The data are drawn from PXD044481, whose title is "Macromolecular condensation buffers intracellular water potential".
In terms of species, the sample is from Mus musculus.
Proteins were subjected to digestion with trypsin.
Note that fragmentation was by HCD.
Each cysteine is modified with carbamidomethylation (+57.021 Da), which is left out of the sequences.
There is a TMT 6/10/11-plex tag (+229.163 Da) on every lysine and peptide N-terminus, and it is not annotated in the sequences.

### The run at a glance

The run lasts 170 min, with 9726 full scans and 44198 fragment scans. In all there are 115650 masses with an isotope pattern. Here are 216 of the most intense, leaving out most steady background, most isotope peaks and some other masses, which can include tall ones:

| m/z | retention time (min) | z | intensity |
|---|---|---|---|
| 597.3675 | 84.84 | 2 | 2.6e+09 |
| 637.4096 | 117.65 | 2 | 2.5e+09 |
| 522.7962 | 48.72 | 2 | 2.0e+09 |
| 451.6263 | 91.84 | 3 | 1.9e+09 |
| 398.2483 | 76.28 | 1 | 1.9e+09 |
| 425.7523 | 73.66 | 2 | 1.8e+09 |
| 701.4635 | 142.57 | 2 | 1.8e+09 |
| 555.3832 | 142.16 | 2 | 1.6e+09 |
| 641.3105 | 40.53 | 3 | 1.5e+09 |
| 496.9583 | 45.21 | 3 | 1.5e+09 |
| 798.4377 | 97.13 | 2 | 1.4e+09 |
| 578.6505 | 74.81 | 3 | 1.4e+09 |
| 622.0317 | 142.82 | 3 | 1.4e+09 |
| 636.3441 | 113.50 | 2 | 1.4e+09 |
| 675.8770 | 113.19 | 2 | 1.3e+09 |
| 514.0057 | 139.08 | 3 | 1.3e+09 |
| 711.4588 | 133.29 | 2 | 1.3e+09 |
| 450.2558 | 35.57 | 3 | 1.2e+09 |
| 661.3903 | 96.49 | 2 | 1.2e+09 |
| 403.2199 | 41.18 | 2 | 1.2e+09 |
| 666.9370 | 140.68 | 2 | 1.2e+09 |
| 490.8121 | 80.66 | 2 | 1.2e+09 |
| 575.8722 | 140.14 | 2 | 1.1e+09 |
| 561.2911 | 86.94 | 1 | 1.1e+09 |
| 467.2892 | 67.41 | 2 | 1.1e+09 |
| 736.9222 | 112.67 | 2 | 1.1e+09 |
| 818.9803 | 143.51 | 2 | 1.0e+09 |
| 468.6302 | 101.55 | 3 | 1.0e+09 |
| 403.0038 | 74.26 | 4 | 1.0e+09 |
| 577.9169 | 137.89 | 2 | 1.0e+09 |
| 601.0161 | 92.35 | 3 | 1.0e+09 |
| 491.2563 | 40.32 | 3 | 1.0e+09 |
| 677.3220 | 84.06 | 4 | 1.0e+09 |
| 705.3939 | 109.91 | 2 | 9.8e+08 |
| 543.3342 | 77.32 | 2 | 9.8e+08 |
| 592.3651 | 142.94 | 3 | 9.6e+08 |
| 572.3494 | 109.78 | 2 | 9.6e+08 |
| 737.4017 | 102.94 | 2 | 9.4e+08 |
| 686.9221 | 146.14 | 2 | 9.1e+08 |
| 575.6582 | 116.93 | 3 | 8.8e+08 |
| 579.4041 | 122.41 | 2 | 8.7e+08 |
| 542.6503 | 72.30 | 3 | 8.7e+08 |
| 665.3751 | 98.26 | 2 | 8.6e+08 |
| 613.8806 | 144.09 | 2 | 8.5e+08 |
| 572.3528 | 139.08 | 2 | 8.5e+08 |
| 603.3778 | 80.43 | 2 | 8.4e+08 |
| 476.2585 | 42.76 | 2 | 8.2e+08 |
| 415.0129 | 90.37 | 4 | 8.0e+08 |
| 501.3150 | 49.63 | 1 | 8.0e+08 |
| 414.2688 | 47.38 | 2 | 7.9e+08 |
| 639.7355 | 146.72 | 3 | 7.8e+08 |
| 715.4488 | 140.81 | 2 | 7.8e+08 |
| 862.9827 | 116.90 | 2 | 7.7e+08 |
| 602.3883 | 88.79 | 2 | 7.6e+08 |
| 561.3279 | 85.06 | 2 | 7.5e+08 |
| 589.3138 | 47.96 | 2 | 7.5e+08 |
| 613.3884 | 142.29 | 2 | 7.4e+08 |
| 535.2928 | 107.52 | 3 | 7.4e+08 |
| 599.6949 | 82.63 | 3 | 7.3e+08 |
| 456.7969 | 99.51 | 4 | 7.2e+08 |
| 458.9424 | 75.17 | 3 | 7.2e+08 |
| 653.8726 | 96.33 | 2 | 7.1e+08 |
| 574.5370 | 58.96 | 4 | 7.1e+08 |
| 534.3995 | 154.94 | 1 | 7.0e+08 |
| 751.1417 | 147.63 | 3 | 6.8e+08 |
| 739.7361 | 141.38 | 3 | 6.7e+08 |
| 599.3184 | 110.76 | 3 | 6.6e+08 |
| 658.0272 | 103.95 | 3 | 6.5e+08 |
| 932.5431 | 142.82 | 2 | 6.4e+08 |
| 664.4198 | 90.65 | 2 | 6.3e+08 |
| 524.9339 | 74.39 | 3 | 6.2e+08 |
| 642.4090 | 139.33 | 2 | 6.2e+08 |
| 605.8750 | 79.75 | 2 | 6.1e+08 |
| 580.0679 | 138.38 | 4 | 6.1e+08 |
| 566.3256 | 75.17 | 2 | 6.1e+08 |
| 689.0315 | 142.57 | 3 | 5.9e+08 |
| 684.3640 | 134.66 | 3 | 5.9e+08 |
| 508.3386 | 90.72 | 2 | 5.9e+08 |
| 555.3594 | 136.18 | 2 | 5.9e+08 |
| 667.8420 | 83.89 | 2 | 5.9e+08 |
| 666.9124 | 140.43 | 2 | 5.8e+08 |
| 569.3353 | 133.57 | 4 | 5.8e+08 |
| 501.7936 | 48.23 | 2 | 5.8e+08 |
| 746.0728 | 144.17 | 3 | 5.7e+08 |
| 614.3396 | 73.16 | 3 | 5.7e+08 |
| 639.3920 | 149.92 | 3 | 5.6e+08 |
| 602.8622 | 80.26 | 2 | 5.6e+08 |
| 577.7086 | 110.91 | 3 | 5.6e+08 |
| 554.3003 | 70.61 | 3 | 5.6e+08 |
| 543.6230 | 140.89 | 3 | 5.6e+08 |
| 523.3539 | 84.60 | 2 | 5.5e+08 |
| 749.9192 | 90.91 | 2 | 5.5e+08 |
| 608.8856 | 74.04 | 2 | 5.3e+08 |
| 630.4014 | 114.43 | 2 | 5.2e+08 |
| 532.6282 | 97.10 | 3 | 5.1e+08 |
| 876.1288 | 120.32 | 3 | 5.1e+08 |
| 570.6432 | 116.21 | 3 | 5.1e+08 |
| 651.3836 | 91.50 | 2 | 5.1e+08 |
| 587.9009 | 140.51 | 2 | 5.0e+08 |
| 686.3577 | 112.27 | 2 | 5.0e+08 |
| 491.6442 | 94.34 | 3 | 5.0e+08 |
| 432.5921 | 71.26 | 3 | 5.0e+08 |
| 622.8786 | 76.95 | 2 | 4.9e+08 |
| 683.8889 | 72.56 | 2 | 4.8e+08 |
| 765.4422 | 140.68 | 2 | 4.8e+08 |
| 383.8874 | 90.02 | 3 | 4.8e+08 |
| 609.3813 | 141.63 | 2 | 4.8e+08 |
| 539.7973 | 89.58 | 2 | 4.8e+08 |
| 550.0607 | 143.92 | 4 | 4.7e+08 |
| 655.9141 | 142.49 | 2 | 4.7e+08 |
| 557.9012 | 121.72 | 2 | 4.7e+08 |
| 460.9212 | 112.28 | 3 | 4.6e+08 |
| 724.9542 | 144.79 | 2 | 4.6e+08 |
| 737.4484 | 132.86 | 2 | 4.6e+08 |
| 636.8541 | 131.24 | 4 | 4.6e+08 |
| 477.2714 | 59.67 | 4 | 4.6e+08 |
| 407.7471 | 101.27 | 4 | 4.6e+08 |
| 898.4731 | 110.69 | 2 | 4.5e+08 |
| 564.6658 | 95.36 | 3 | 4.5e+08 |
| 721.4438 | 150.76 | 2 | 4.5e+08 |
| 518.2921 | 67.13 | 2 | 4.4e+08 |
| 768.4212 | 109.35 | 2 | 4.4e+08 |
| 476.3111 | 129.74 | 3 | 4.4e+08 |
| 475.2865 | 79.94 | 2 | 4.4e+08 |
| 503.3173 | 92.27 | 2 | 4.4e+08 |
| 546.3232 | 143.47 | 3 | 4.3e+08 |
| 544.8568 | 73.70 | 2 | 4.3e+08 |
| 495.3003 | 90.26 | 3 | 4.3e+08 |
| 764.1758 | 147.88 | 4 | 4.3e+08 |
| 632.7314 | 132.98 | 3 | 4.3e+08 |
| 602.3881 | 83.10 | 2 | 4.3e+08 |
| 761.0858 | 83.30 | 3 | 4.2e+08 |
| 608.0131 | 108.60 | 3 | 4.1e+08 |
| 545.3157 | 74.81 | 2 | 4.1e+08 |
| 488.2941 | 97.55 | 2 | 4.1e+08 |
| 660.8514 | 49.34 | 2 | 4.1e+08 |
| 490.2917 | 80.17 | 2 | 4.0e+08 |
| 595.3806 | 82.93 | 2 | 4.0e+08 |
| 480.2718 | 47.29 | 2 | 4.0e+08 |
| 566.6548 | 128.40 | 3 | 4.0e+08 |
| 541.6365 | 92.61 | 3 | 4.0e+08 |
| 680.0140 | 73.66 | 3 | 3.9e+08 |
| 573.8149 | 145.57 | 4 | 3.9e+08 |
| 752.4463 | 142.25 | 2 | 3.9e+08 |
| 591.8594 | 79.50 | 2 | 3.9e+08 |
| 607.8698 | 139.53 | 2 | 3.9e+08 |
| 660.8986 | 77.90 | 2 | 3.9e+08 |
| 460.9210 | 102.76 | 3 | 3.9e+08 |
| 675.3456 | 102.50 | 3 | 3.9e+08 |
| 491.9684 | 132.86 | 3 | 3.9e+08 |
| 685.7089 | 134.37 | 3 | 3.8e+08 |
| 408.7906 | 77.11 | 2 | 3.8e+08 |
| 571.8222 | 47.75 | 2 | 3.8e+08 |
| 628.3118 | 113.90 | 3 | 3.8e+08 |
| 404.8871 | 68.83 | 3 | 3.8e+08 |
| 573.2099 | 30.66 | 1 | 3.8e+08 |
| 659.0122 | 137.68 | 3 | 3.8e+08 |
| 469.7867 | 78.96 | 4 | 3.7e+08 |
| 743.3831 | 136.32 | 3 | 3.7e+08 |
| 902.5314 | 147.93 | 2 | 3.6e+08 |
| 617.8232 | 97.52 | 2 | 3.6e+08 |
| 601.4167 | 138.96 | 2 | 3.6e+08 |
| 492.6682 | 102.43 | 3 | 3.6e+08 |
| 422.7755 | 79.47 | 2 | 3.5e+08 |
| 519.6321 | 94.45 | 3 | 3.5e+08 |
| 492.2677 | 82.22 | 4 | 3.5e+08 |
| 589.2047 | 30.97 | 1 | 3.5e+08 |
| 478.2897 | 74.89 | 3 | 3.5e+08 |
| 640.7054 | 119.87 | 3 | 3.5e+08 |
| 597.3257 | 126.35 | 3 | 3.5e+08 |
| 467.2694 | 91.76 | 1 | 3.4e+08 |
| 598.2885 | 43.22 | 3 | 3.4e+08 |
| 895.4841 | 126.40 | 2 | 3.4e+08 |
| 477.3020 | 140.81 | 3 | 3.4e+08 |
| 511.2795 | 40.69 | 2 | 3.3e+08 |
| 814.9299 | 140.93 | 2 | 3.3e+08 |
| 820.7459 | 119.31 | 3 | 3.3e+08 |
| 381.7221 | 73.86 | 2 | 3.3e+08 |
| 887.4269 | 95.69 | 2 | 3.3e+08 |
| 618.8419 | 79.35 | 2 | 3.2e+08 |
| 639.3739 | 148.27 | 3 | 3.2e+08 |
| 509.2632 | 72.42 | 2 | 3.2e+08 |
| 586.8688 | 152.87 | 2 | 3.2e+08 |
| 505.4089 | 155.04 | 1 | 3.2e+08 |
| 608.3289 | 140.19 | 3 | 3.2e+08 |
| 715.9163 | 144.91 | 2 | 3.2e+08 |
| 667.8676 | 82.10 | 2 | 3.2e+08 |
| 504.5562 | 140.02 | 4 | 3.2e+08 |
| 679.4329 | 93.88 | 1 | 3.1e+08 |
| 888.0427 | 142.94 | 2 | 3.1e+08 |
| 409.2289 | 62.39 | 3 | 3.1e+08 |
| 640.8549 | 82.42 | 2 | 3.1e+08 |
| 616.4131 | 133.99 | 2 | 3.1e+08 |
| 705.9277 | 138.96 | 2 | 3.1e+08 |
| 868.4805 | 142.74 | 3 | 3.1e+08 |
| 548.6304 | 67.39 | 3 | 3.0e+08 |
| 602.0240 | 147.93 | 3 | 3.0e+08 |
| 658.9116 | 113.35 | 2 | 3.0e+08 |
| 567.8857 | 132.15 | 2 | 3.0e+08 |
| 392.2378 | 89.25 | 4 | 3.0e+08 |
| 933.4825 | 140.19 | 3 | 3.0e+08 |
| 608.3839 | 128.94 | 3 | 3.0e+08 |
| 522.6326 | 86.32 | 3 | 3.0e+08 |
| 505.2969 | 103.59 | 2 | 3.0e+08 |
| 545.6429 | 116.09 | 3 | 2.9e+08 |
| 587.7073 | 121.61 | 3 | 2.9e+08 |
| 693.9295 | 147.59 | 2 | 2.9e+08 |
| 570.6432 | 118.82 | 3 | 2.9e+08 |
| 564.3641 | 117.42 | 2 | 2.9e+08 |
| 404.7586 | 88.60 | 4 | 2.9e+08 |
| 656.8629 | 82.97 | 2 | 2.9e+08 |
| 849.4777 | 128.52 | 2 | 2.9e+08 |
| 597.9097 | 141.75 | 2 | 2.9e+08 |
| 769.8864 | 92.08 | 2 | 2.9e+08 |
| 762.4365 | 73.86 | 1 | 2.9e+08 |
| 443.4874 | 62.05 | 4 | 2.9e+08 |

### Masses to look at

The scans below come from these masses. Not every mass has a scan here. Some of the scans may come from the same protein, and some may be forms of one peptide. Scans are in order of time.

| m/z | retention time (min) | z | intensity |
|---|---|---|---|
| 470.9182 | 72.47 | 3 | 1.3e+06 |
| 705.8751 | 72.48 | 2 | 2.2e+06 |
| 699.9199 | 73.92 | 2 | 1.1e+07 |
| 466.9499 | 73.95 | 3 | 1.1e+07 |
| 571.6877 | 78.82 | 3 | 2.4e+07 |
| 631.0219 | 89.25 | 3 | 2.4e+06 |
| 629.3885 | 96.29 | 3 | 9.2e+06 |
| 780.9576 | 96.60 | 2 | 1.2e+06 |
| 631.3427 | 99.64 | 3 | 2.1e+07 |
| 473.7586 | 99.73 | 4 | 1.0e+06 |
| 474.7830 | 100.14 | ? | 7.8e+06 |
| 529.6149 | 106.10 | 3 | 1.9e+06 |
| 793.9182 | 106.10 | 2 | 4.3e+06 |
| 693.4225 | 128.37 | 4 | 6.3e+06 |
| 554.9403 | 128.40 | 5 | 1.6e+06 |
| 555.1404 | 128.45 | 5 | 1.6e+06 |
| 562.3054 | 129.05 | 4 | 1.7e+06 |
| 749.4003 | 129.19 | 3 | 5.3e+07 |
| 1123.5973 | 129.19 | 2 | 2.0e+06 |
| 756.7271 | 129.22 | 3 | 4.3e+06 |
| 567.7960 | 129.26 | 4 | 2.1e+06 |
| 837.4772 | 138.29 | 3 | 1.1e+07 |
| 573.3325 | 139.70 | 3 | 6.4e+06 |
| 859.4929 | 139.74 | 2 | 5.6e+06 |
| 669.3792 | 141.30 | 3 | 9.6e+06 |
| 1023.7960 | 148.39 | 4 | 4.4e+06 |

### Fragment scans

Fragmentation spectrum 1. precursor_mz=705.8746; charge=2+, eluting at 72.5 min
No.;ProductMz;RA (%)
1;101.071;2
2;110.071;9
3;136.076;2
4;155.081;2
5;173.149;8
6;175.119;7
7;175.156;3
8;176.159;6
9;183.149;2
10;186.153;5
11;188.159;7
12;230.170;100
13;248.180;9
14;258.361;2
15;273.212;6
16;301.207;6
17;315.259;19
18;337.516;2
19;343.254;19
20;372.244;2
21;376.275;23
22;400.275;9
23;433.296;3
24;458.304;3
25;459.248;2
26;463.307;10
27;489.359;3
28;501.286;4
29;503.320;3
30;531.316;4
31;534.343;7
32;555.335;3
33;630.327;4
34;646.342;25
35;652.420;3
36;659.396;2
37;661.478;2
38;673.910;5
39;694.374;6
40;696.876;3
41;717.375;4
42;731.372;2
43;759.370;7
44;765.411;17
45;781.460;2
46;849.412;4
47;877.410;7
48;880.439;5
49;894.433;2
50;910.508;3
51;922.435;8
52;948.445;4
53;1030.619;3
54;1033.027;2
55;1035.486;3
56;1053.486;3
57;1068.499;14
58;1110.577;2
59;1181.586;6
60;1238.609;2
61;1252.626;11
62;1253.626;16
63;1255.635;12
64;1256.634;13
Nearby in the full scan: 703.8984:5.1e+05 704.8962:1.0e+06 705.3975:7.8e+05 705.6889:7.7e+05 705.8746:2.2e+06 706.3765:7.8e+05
Possible sequences: {"IGMDACASK": 0.99}
Ion assignments: 230.170 intact tag | 315.259 a1+ | 343.254 b1+ | 376.275 y1+ | 400.275 b2+ | 463.307 y2+ | 503.320 a3+ | 531.316 b3+ | 534.343 y3+ | 646.342 b4+ | 694.374 y4+ | 696.876 precursor-H2O++ | 717.375 b5+ | 765.411 y5+ | 849.412 a6+ | 877.410 b6+ | 880.439 y6+ | 948.445 b7+ | 1035.486 b8+ | 1068.499 y8+

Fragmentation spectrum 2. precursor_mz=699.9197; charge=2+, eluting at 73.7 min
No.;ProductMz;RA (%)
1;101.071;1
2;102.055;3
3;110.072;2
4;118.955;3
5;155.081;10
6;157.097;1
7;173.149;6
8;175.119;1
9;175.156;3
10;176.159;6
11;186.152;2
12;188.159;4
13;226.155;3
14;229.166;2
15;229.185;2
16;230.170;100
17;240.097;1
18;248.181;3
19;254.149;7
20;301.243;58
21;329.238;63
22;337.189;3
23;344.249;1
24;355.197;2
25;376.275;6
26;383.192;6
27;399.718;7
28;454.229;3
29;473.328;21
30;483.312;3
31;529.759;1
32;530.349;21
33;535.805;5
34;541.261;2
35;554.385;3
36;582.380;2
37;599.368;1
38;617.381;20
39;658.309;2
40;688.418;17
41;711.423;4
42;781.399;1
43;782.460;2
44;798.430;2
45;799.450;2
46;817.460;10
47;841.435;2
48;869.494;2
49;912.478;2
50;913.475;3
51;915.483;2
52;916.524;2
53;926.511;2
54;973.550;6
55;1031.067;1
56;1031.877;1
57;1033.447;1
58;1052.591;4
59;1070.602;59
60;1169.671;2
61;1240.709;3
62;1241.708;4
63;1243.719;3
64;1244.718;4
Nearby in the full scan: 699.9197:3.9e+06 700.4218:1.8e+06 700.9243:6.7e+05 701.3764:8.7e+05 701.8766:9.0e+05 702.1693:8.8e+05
Possible sequences: {"VPGVEASGPK": 0.99}
Ion assignments: 102.055 imm(E) | 155.081 int. PG | 157.097 int. GV | 230.170 intact tag | 254.149 int. PGV | 301.243 a1+ | 329.238 b1+ | 376.275 y1+ | 383.192 int. PGVE | 454.229 int. PGVEA | 473.328 y2+ | 483.312 b3+ | 530.349 y3+ | 535.805 y9++ | 541.261 int. PGVEAS | 554.385 a4+ | 582.380 b4+ | 599.368 y4-H2O+ | 617.381 y4+ | 688.418 y5+ | 711.423 b5+ | 782.460 b6+ | 799.450 y6-H2O+ | 817.460 y6+ | 869.494 b7+ | 916.524 y7+ | 926.511 b8+ | 973.550 y8+ | 1052.591 y9-H2O+ | 1070.602 y9+

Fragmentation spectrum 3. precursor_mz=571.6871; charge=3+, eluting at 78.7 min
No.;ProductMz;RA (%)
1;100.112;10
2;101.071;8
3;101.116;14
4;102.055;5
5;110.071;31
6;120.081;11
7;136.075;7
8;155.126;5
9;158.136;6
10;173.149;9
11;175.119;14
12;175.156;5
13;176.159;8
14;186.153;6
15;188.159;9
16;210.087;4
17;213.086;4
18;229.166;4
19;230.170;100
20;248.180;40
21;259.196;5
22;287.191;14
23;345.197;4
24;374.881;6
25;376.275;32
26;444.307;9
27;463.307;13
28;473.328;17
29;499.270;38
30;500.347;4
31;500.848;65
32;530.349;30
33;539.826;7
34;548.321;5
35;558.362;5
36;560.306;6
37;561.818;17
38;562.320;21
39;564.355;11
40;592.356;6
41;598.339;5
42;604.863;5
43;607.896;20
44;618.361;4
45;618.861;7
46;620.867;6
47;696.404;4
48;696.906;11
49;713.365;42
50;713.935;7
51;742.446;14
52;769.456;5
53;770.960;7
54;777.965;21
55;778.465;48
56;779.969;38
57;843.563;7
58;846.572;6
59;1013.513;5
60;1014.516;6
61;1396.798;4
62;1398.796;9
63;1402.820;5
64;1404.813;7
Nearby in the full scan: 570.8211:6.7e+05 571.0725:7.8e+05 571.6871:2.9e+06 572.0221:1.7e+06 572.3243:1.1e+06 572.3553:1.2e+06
Possible sequences: {"GPDVDIKGPK": 0.99}
Ion assignments: 230.170 intact tag | 259.196 a1+ | 287.191 b1+ | 376.275 y1+ | 444.307 y4++ | 473.328 y2+ | 499.270 b3+ | 500.848 y5++ | 530.349 y3+ | 558.362 y6++ | 592.356 b7++ | 598.339 b4+ | 607.896 y7++ | 620.867 b8++ | 713.365 b5+ | 713.935 y9++

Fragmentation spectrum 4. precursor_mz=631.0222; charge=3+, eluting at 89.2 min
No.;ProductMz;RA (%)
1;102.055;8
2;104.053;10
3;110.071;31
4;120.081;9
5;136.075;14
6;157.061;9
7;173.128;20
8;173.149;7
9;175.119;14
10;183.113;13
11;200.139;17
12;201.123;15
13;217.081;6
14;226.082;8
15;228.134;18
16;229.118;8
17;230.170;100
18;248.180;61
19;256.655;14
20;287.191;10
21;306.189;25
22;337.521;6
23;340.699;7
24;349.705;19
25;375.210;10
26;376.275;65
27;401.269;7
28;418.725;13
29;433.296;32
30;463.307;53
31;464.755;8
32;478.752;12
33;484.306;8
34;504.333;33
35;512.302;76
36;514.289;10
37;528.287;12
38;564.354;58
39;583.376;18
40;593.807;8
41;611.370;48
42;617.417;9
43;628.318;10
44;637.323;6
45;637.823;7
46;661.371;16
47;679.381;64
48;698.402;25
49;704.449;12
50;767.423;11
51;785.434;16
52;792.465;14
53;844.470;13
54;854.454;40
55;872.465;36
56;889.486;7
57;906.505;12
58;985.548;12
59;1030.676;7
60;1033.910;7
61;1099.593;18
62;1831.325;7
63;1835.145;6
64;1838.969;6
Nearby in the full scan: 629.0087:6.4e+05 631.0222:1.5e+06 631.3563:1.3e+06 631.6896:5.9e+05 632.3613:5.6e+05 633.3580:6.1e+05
Possible sequences: {"GPQVSSSLNLDTSK": 0.99}
Ion assignments: 173.128 int. SL-CO | 183.113 int. SL-H2O | 200.139 int. QV-CO | 201.123 int. SL | 217.081 int. DT | 228.134 int. QV | 229.118 int. LD | 230.170 intact tag | 287.191 b1+ | 376.275 y1+ | 463.307 y2+ | 484.306 a3+ | 512.302 b3+ | 564.354 y3+ | 583.376 a4+ | 611.370 b4+ | 661.371 y4-H2O+ | 679.381 y4+ | 698.402 b5+ | 767.423 b6-H2O+ | 785.434 b6+ | 792.465 y5+ | 844.470 a7+ | 854.454 b7-H2O+ | 872.465 b7+ | 889.486 y6-NH3+ | 906.505 y6+ | 985.548 b8+ | 1099.593 b9+

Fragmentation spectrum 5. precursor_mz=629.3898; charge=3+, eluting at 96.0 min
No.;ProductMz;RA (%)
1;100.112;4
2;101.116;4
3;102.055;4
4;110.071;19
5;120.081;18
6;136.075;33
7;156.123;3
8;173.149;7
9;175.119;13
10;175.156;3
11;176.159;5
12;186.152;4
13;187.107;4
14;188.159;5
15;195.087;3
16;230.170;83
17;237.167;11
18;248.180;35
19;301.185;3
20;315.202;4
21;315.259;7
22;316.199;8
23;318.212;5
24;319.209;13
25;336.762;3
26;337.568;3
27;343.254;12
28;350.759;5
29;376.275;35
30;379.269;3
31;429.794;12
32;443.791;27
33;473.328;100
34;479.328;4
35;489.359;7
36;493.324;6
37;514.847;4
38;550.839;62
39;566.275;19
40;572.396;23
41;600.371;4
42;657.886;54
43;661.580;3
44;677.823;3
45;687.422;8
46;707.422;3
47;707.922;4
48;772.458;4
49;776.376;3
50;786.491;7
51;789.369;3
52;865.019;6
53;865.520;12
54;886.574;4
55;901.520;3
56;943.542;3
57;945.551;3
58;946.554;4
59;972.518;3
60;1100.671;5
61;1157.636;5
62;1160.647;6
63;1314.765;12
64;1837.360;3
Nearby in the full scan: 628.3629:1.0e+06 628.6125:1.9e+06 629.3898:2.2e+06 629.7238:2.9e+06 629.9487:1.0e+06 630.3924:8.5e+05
Possible sequences: {"IKGEVDVDVPK": 0.99}
Ion assignments: 102.055 imm(E) | 230.170 intact tag | 237.167 y2++ | 315.259 a1+ | 343.254 b1+ | 350.759 b2++ | 376.275 y1+ | 379.269 b3++ | 443.791 b4++ | 473.328 y2+ | 493.324 b5++ | 550.839 b6++ | 572.396 y3+ | 600.371 b7++ | 657.886 b8++ | 687.422 y4+ | 707.422 b9++ | 707.922 b9++ M+1 | 772.458 y10++ | 786.491 y5+ | 886.574 b4+ | 901.520 y6+ | 1100.671 b6+ | 1314.765 b8+

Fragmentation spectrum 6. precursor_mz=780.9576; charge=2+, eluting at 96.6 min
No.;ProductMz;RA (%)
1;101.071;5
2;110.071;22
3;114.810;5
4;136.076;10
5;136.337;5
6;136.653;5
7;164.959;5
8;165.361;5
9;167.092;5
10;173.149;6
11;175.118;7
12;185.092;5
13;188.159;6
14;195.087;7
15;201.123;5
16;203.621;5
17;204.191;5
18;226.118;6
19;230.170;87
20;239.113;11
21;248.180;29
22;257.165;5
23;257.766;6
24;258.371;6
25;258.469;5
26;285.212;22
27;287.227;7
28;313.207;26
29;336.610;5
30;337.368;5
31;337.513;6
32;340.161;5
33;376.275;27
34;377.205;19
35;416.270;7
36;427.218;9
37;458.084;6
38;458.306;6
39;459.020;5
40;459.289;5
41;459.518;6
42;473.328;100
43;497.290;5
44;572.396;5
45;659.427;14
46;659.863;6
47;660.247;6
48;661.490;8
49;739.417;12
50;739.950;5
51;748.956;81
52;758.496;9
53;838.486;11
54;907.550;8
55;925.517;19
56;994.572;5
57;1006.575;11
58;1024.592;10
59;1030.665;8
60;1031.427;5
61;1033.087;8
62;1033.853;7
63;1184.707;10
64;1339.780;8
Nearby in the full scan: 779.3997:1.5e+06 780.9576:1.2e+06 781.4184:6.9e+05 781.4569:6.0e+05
Possible sequences: {"M[Oxidation]PSLEVSVPK": 0.99}
Ion assignments: 230.170 intact tag | 376.275 y1+ | 377.205 b1+ | 427.218 int. PSLE | 473.328 y2+ | 497.290 b3-CH4SO+ | 572.396 y3+ | 659.427 y4+ | 739.417 b5-CH4SO+ | 748.956 precursor-CH4SO++ | 758.496 y5+ | 838.486 b6-CH4SO+ | 925.517 b7-CH4SO+ | 1024.592 b8-CH4SO+ | 1184.707 y9+

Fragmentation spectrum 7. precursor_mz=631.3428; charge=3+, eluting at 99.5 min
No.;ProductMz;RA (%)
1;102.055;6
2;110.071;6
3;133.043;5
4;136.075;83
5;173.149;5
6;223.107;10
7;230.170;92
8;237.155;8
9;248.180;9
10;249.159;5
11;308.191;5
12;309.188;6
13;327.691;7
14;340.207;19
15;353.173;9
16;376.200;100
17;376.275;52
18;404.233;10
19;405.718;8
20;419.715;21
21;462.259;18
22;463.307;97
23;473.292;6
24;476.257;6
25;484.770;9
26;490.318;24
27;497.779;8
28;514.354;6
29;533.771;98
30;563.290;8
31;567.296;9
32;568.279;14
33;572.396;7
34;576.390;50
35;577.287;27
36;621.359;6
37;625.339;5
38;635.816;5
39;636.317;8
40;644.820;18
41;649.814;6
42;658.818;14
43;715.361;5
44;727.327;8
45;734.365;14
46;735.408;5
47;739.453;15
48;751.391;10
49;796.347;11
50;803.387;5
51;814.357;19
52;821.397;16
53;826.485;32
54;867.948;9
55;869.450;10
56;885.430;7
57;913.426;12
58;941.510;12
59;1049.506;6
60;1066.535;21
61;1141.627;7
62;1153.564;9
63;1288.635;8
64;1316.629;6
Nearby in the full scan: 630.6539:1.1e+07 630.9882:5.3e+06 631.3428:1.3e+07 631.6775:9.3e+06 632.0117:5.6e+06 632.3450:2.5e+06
Possible sequences: {"SRYDSIDSYLSK": 0.99}
Ion assignments: 136.075 imm(Y) | 230.170 intact tag | 237.155 b2++ | 376.200 b4++ | 376.275 y1+ | 419.715 b5++ | 463.307 y2+ | 476.257 b6++ | 533.771 b7++ | 568.279 b8-H2O++ | 576.390 y3+ | 577.287 b8++ | 625.339 precursor-H2O+++ | 649.814 b9-H2O++ | 658.818 b9++ | 715.361 b10++ | 734.365 b4-NH3+ | 739.453 y4+ | 751.391 b4+ | 821.397 b5-NH3+ | 826.485 y5+ | 941.510 y6+ | 1049.506 b7-NH3+ | 1066.535 b7+ | 1141.627 y8+ | 1153.564 b8+ | 1288.635 a9+ | 1316.629 b9+
Likely interfering peptide: SSYCSVIENMNK [z=3] - 404.233 b2+ | 490.318 y2+ | 567.296 b3+ | 621.359 y3+ | 727.327 b4+ | 814.357 b5+ | 913.426 b6+

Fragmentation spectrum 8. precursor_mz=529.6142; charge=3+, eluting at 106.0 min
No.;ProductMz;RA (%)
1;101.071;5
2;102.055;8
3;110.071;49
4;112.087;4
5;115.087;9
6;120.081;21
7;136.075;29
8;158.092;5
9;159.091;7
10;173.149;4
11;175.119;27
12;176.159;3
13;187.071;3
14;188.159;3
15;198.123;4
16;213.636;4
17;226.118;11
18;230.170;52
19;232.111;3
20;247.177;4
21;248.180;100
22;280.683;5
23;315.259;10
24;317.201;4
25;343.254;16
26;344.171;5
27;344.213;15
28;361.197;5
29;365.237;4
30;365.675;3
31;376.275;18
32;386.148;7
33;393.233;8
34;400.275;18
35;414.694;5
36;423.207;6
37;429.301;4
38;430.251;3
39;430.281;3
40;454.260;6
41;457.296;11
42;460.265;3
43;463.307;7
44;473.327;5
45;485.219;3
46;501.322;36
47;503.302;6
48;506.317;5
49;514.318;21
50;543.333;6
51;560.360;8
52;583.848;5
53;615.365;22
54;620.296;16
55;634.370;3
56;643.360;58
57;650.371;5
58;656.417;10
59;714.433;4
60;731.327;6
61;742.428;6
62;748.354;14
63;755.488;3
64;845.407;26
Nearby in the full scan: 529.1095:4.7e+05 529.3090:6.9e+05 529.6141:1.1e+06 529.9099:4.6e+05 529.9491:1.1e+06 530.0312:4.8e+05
Possible sequences: {"NLGEVPQCVWR": 0.99}
Ion assignments: 101.071 imm(Q) | 102.055 imm(E) | 112.087 imm(R-NH3) | 158.092 y1-NH3+ | 159.091 imm(W) | 175.119 y1+ | 230.170 intact tag | 344.171 y2-NH3+ | 344.213 b1+ | 361.197 y2+ | 386.148 int. PQC | 414.694 y6-NH3++ | 423.207 y6++ | 429.301 a2+ | 457.296 b2+ | 460.265 y3+ | 485.219 int. VPQC | 514.318 b3+ | 615.365 a4+ | 620.296 y4+ | 643.360 b4+ | 714.433 a5+ | 731.327 y5-NH3+ | 742.428 b5+ | 748.354 y5+ | 845.407 y6+

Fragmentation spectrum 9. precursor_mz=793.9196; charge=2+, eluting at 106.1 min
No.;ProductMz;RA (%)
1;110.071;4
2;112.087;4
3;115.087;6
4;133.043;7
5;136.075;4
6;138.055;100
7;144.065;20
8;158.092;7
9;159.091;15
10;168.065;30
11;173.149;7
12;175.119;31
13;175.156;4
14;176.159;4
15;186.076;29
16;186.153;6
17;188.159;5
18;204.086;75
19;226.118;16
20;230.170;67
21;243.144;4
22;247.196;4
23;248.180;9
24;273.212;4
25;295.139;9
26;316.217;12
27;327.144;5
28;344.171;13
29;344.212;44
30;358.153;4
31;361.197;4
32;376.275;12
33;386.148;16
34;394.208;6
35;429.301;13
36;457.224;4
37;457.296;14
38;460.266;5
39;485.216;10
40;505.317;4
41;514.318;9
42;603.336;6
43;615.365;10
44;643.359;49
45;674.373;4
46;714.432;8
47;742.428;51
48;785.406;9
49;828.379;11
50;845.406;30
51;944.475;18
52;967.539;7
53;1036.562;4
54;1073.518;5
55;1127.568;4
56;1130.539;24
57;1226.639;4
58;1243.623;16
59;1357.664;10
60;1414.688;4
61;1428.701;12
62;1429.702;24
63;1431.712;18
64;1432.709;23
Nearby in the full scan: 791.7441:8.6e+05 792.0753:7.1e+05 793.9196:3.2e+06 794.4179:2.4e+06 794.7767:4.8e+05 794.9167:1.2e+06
The same neutral mass as scan 8, in a different charge state and at about the same time. Shared peaks include that scan's b2+, b3+, b4+, b5+, y1+, y2+, y3+ and y6+.
Possible sequences: {"NLGEVPQCVWR": 0.99}
Ion assignments: 112.087 imm(R-NH3) | 133.043 imm(C(cam)) | 158.092 y1-NH3+ | 159.091 imm(W) | 175.119 y1+ | 230.170 intact tag | 316.217 a1+ | 344.171 y2-NH3+ | 344.212 b1+ | 361.197 y2+ | 386.148 int. PQC | 429.301 a2+ | 457.296 b2+ | 460.266 y3+ | 485.216 int. VPQC | 514.318 b3+ | 615.365 a4+ | 643.359 b4+ | 714.432 a5+ | 742.428 b5+ | 785.406 precursor-NH3++ | 828.379 y6-NH3+ | 845.406 y6+ | 944.475 y7+ | 967.539 b7+ | 1073.518 y8+ | 1127.568 b8+ | 1130.539 y9+ | 1226.639 b9+ | 1243.623 y10+

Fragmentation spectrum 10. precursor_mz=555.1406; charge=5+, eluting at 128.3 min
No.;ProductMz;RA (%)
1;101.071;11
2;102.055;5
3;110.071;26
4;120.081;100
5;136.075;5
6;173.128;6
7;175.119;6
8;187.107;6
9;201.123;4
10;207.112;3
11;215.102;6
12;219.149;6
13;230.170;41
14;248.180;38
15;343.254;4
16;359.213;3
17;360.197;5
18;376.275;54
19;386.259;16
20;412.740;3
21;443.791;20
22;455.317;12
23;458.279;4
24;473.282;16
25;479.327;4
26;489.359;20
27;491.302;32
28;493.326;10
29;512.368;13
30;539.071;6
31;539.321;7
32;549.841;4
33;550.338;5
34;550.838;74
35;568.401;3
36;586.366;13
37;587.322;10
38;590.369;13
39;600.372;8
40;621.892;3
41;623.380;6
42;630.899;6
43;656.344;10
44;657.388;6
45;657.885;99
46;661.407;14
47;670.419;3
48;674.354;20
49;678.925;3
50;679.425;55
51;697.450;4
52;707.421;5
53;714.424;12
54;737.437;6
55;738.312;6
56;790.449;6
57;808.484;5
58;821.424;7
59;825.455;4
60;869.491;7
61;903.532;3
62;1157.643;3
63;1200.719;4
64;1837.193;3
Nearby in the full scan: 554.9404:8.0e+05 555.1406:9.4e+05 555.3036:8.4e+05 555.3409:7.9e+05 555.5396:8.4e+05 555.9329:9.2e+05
Possible sequences: {"IKGEVDVDVPKLEGDLK via the M+1 peak": 0.99}
Ion assignments: 102.055 imm(E) | 187.107 int. VD-CO | 215.102 int. VD | 230.170 intact tag | 343.254 b1+ | 376.275 y1+ | 443.791 b4++ | 455.317 int. PK | 489.359 y2+ | 493.326 b5++ | 550.838 b6++ | 568.401 int. PKL | 600.372 b7++ | 621.892 y7-H2O++ | 623.380 b11+++ | 630.899 y7++ | 657.885 b8++ | 661.407 y4+ | 670.419 y8-H2O++ | 679.425 y8++ | 707.421 b9++ | 790.449 y5+ | 869.491 int. PKLEGD | 903.532 y6+

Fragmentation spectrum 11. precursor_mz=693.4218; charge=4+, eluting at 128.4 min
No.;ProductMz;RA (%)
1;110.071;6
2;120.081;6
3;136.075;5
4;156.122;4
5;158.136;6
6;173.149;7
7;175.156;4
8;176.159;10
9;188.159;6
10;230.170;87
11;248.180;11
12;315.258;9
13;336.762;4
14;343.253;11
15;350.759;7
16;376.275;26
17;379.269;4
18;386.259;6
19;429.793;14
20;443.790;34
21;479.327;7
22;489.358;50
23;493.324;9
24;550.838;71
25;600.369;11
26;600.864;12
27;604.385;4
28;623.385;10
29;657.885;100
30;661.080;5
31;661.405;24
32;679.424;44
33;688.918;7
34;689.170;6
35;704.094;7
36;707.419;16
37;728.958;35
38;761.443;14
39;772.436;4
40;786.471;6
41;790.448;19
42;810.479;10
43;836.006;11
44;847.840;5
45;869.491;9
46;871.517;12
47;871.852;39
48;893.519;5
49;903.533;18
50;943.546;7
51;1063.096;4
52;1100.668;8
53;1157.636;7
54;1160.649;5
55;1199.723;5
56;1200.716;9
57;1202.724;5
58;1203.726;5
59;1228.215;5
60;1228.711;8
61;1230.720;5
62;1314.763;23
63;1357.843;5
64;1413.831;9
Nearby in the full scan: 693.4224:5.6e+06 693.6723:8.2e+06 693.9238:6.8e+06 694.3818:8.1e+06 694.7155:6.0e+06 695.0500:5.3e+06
Against scan 5, the neutral mass is about 884.51 Da heavier. Recurring here: that scan's b5++, b6+, b6++, b7++, b8+, b8++, b9++ and y1+. Moved by the same mass, divided by the ion's charge: that scan's y2+ to 1357.843 (y8+ here), y2++ to 679.424 (y8++ here).
Possible sequences: {"IKGEVDVDVPKLEGDLK": 0.99}
Ion assignments: 230.170 intact tag | 315.258 a1+ | 343.253 b1+ | 350.759 b2++ | 376.275 y1+ | 379.269 b3++ | 443.790 b4++ | 489.358 y2+ | 493.324 b5++ | 550.838 b6++ | 600.369 b7++ | 604.385 y3+ | 623.385 b11+++ | 657.885 b8++ | 661.080 b12+++ | 661.405 y4+ | 679.424 y8++ | 688.918 precursor-H2O++++ | 689.170 precursor-NH3++++ | 704.094 b13+++ | 707.419 b9++ | 728.958 y9++ | 761.443 b15+++ | 772.436 y5-H2O+ | 786.471 y10++ | 790.448 y5+ | 836.006 y11++ | 869.491 int. PKLEGD | 893.519 y12++ | 903.533 y6+ | 1100.668 b6+ | 1314.763 b8+ | 1357.843 y8+ | 1413.831 b9+

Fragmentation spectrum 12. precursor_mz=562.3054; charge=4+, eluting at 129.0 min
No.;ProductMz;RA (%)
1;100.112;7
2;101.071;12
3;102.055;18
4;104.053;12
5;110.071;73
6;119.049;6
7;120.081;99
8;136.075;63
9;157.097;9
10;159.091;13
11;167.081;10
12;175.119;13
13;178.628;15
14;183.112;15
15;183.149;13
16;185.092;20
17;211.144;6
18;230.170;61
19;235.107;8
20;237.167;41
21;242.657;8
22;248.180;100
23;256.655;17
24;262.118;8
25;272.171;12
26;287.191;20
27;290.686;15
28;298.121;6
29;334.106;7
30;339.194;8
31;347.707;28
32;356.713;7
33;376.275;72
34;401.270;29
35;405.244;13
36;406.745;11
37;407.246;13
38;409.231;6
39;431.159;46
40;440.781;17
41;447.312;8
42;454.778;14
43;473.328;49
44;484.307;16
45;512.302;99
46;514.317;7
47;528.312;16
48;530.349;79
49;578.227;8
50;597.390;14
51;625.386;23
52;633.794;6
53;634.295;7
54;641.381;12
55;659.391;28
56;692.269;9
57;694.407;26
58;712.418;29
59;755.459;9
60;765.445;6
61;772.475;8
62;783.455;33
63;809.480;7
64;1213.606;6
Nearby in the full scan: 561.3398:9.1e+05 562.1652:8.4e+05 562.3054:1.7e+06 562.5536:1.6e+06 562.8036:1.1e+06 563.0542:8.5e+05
Possible sequences: {"GPQISAPSMDFNLEGPK": 0.90}
Ion assignments: 101.071 imm(Q) | 102.055 imm(E) | 104.053 imm(M) | 120.081 imm(F) | 157.097 int. PS-CO | 167.081 int. PS-H2O | 185.092 int. PS | 230.170 intact tag | 237.167 y2++ | 262.118 int. FN | 287.191 b1+ | 334.106 int. SMD | 376.275 y1+ | 431.159 int. PSMD | 473.328 y2+ | 484.307 a3+ | 512.302 b3+ | 530.349 y3+ | 578.227 int. PSMDF | 597.390 a4+ | 625.386 b4+ | 641.381 y4-H2O+ | 659.391 y4+ | 692.269 int. PSMDFN | 694.407 b5-H2O+ | 712.418 b5+ | 755.459 a6+ | 765.445 b6-H2O+ | 772.475 y5+ | 783.455 b6+ | 1213.606 b10+

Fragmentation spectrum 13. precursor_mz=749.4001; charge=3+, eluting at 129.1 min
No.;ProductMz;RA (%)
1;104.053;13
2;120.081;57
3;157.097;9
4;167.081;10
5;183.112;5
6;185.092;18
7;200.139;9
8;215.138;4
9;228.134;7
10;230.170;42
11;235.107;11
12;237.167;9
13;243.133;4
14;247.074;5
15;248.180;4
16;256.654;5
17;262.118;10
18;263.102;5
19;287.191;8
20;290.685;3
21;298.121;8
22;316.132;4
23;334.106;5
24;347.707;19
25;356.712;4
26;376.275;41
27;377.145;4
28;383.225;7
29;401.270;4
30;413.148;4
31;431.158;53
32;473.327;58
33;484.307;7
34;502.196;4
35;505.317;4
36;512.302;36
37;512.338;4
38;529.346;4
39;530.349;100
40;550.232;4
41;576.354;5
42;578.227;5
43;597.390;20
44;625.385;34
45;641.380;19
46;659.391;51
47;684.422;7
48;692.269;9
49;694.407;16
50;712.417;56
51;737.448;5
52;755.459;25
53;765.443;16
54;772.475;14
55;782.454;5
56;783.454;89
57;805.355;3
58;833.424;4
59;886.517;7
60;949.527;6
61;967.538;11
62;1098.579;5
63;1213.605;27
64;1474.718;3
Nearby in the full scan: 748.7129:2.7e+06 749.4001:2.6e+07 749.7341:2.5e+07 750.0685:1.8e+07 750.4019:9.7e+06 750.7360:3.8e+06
Same neutral mass as scan 12, at another charge and at about the same time. Shared peaks include scan 12's b6+, b10+, y1+, y2+, y2++, y3+, y4+ and y5+.
Possible sequences: {"GPQISAPSMDFNLEGPK": 0.99}
Ion assignments: 104.053 imm(M) | 120.081 imm(F) | 157.097 int. PS-CO | 167.081 int. PS-H2O | 185.092 int. PS | 200.139 int. NL-CO | 215.138 int. LE-CO | 228.134 int. NL | 230.170 intact tag | 235.107 int. DF-CO | 237.167 y2++ | 243.133 int. LE | 247.074 int. MD | 262.118 int. FN | 263.102 int. DF | 287.191 b1+ | 298.121 int. PSM-H2O | 316.132 int. PSM | 334.106 int. SMD | 376.275 y1+ | 377.145 int. DFN | 431.158 int. PSMD | 473.327 y2+ | 484.307 a3+ | 512.302 b3+ | 512.338 y3-H2O+ | 530.349 y3+ | 578.227 int. PSMDF | 597.390 a4+ | 625.385 b4+ | 641.380 y4-H2O+ | 659.391 y4+ | 684.422 a5+ | 692.269 int. PSMDFN | 694.407 b5-H2O+ | 712.417 b5+ | 755.459 a6+ | 765.443 b6-H2O+ | 772.475 y5+ | 783.454 b6+ | 886.517 y6+ | 949.527 b8-H2O+ | 967.538 b8+ | 1098.579 b9+ | 1213.605 b10+ | 1474.718 b12+

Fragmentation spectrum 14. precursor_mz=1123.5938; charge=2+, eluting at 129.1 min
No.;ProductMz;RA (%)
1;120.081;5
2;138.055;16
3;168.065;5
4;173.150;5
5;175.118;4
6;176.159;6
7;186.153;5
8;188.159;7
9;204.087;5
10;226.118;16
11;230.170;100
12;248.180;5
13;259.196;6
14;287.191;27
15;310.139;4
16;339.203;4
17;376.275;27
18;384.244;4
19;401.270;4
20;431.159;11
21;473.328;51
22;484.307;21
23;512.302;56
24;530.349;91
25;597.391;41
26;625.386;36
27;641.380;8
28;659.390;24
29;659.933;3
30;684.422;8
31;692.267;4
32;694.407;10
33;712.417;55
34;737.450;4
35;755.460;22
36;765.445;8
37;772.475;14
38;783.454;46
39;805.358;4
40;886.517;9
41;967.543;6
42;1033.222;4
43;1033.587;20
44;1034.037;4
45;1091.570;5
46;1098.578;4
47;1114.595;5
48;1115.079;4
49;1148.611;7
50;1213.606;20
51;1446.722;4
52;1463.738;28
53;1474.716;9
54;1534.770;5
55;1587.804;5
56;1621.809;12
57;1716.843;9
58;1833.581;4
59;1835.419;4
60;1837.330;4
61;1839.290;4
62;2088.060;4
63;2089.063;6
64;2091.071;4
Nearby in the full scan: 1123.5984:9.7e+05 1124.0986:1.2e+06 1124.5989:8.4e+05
Same neutral mass as scan 13, in a different charge state and at about the same time. Recurring here: that scan's b10+, b12+, y1+, y2+, y3+, y4+, y5+ and y6+.
Possible sequences: {"GPQISAPSMDFNLEGPK": 0.99}
Ion assignments: 120.081 imm(F) | 226.118 int. PQ | 230.170 intact tag | 259.196 a1+ | 287.191 b1+ | 339.203 int. PQI | 376.275 y1+ | 384.244 b2+ | 431.159 int. PSMD | 473.328 y2+ | 484.307 a3+ | 512.302 b3+ | 530.349 y3+ | 597.391 a4+ | 625.386 b4+ | 641.380 y4-H2O+ | 659.390 y4+ | 684.422 a5+ | 692.267 int. PSMDFN | 694.407 b5-H2O+ | 712.417 b5+ | 755.460 a6+ | 765.445 b6-H2O+ | 772.475 y5+ | 783.454 b6+ | 886.517 y6+ | 967.543 b8+ | 1033.587 y7+ | 1098.578 b9+ | 1114.595 precursor-H2O++ | 1115.079 precursor-NH3++ | 1148.611 y8+ | 1213.606 b10+ | 1446.722 y11-NH3+ | 1463.738 y11+ | 1474.716 b12+ | 1534.770 y12+ | 1587.804 b13+ | 1621.809 y13+ | 1716.843 b14+

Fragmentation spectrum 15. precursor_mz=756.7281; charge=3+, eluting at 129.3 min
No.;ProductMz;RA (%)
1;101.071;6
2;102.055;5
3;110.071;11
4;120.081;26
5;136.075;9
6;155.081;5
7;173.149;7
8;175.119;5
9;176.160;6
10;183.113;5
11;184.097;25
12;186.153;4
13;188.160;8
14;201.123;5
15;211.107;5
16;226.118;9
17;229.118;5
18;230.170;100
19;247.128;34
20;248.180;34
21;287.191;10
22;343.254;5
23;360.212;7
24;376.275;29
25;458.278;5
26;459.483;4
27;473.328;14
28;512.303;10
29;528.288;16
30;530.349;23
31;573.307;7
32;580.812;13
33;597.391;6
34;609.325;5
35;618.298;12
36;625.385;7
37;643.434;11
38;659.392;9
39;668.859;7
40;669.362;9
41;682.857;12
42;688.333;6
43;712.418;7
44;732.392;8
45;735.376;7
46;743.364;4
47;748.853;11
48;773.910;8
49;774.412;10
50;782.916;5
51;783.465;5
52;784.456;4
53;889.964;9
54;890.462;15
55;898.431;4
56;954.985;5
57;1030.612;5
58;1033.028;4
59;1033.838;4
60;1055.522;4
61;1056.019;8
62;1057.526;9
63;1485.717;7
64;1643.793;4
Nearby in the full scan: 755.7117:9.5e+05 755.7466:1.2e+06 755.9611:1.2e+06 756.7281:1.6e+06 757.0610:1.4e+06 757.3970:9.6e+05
Against scan 12, the neutral mass is about 21.97 Da heavier. Shared peaks include that scan's b1+, b3+, b4+, b5+, y1+, y2+, y3+ and y4+.
Possible sequences: {"GPQISAPSMDFNLEGPK, carrying a sodium ion in place of a proton (+21.982 Da) at an undetermined site": 0.90}
Ion assignments: 101.071 imm(Q) | 102.055 imm(E) | 120.081 imm(F) | 230.170 intact tag | 287.191 b1+ | 376.275 y1+ | 473.328 y2+ | 512.303 b3+ | 530.349 y3+ | 597.391 a4+ | 625.385 b4+ | 659.392 y4+ | 712.418 b5+ | 743.364 y11++ | 1485.717 y11+ | 1643.793 y13+

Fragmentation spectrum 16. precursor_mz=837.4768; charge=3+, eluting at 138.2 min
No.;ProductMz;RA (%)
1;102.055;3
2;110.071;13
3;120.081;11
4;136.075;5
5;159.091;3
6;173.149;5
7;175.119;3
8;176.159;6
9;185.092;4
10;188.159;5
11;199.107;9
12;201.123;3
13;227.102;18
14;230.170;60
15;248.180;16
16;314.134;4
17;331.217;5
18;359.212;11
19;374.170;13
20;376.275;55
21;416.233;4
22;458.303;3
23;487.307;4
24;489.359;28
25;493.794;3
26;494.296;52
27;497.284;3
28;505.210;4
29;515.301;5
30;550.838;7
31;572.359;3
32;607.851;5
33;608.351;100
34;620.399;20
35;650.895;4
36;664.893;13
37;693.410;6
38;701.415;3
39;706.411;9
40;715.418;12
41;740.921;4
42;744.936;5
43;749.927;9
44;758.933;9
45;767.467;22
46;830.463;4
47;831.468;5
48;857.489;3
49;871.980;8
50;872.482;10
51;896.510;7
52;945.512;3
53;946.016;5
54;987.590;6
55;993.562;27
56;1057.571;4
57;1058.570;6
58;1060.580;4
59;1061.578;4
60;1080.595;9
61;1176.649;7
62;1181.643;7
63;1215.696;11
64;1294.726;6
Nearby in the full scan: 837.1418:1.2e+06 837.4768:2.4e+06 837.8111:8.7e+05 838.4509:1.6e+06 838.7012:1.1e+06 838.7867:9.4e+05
Possible sequences: {"EGVKDIDITSPEFMIK via the M+1 peak": 0.99}
Ion assignments: 102.055 imm(E) | 120.081 imm(F) | 185.092 int. SP | 199.107 int. PE-CO | 227.102 int. PE | 230.170 intact tag | 314.134 int. SPE | 331.217 a1+ | 359.212 b1+ | 374.170 int. PEF | 376.275 y1+ | 416.233 b2+ | 487.307 a3+ | 489.359 y2+ | 494.296 b5++ | 497.284 y6++ | 505.210 int. PEFM | 515.301 b3+ | 550.838 b6++ | 572.359 int. VKD | 608.351 b7++ | 620.399 y3+ | 664.893 b8++ | 706.411 b9-H2O++ | 715.418 b9++ | 749.927 b10-H2O++ | 758.933 b10++ | 767.467 y4+ | 831.468 precursor-NH3+++ | 871.980 b12++ | 872.482 b12++ M+1 | 896.510 y5+ | 945.512 b13++ | 946.016 b13++ M+1 | 987.590 b5+ | 993.562 y6+ | 1058.570 b15-H2O++ | 1080.595 y7+ | 1181.643 y8+ | 1215.696 b7+ | 1294.726 y9+

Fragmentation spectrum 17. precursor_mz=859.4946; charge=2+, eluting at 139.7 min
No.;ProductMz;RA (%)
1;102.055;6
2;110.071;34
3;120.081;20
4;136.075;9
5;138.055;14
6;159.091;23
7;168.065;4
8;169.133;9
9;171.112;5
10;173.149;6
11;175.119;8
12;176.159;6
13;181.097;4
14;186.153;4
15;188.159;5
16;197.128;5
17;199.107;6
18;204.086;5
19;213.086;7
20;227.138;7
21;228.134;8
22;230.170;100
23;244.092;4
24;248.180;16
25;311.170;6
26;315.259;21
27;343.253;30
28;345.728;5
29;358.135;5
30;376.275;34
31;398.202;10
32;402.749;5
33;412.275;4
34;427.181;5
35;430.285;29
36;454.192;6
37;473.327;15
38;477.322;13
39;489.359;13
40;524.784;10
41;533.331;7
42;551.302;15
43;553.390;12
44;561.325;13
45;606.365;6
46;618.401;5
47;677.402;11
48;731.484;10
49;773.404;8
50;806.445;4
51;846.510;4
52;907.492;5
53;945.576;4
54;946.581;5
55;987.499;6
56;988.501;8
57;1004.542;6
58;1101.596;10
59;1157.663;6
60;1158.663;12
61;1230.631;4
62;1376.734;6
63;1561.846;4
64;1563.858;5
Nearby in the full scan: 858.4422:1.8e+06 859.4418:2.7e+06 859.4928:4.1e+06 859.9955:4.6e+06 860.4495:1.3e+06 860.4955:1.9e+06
Possible sequences: {"ISMPDVDLELK": 0.99}
Ion assignments: 102.055 imm(E) | 230.170 intact tag | 315.259 a1+ | 343.253 b1+ | 376.275 y1+ | 412.275 b2-H2O+ | 427.181 int. PDVD | 430.285 b2+ | 489.359 y2+ | 533.331 a3+ | 561.325 b3+ | 618.401 y3+ | 731.484 y4+ | 773.404 b5+ | 846.510 y5+ | 945.576 y6+ | 987.499 b7+ | 1157.663 y8+

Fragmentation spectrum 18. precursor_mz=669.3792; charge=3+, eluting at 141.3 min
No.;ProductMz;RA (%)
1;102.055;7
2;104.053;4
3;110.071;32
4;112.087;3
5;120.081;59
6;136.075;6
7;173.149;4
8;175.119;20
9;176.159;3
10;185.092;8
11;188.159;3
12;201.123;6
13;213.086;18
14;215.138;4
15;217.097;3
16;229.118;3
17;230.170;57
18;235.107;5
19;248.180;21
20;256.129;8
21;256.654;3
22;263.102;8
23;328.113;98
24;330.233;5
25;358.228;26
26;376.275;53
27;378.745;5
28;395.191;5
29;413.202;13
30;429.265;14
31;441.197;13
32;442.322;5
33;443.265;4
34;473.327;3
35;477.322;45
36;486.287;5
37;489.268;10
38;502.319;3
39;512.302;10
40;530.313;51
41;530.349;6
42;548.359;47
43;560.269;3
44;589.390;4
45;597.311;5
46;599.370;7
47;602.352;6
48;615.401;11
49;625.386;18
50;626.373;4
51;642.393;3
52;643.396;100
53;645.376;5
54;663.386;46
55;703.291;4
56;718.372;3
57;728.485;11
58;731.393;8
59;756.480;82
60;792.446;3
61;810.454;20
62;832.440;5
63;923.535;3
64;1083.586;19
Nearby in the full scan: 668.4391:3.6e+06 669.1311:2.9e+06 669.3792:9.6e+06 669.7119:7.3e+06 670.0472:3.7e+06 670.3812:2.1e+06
Possible sequences: {"QATLIPDDLFDATK": 0.99}
Ion assignments: 120.081 imm(F) | 185.092 int. PD-CO | 201.123 int. DL-CO | 213.086 int. PD | 215.138 int. TL | 229.118 int. DL | 230.170 intact tag | 235.107 int. FD-CO | 263.102 int. FD | 328.113 int. PDD | 330.233 a1+ | 358.228 b1+ | 376.275 y1+ | 429.265 b2+ | 441.197 int. IPDD | 477.322 y2+ | 502.319 a3+ | 512.302 b3-H2O+ | 530.313 b3+ | 530.349 y3-H2O+ | 548.359 y3+ | 615.401 a4+ | 625.386 b4-H2O+ | 626.373 b4-NH3+ | 643.396 b4+ | 645.376 y4-H2O+ | 663.386 y4+ | 703.291 int. PDDLFD | 728.485 a5+ | 756.480 b5+ | 792.446 y5-H2O+ | 810.454 y5+ | 923.535 y6+ | 1083.586 b8+

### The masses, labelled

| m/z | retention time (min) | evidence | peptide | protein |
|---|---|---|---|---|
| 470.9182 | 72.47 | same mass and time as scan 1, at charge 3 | IGMDACASK | Ahnak |
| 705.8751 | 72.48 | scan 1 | IGMDACASK | Ahnak |
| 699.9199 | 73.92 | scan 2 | VPGVEASGPK | Ahnak |
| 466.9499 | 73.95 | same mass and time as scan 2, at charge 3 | VPGVEASGPK | Ahnak |
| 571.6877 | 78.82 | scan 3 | GPDVDIKGPK | Ahnak |
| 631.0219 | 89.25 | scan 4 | GPQVSSSLNLDTSK | Ahnak |
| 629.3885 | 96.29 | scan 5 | IKGEVDVDVPK | Ahnak |
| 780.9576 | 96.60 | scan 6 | M[Oxidation]PSLEVSVPK | Ahnak |
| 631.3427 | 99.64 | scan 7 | SRYDSIDSYLSK | Gclc |
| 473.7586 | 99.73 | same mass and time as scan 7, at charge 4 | SRYDSIDSYLSK | Gclc |
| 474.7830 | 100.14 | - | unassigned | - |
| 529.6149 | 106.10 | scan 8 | NLGEVPQCVWR | Lrrc40 |
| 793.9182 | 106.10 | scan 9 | NLGEVPQCVWR | Lrrc40 |
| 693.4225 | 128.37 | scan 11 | IKGEVDVDVPKLEGDLK | Ahnak |
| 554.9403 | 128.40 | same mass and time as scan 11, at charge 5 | IKGEVDVDVPKLEGDLK | Ahnak |
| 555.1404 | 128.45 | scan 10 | IKGEVDVDVPKLEGDLK via the M+1 peak | Ahnak |
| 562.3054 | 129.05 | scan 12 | GPQISAPSMDFNLEGPK | Ahnak |
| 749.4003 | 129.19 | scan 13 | GPQISAPSMDFNLEGPK | Ahnak |
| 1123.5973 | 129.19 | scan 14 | GPQISAPSMDFNLEGPK | Ahnak |
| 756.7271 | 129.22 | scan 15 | GPQISAPSMDFNLEGPK and a sodium ion in place of a proton (+21.982 Da), position not fixed by the fragments | Ahnak |
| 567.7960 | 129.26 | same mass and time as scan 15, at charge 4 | GPQISAPSMDFNLEGPK with a sodium ion in place of a proton (+21.982 Da); the site is not settled | Ahnak |
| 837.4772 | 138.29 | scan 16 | EGVKDIDITSPEFMIK via the M+1 peak | Ahnak |
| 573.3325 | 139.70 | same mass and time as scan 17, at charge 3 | ISMPDVDLELK | Ahnak |
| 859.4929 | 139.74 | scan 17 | ISMPDVDLELK | Ahnak |
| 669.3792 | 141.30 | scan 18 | QATLIPDDLFDATK | Lrrc40 |
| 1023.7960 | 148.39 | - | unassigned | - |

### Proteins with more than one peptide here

- Scans 1, 2, 3, 4, 5, 6, 10, 11, 12, 13, 14, 15, 16 and 17: 10 peptides of AHNAK nucleoprotein (Ahnak, E9Q616). These scans cover residues 169-184, 401-409, 2384-2400, 2722-2731, 4627-4637, 4684-4693, 4925-4934, 5224-5240 and 5372-5385 of its 5656 residues.
- Scans 8, 9 and 18: 2 peptides of Leucine-rich repeat-containing protein 40 (Lrrc40, Q9CRC8). These scans cover residues 47-57 and 410-423 of its 602 residues.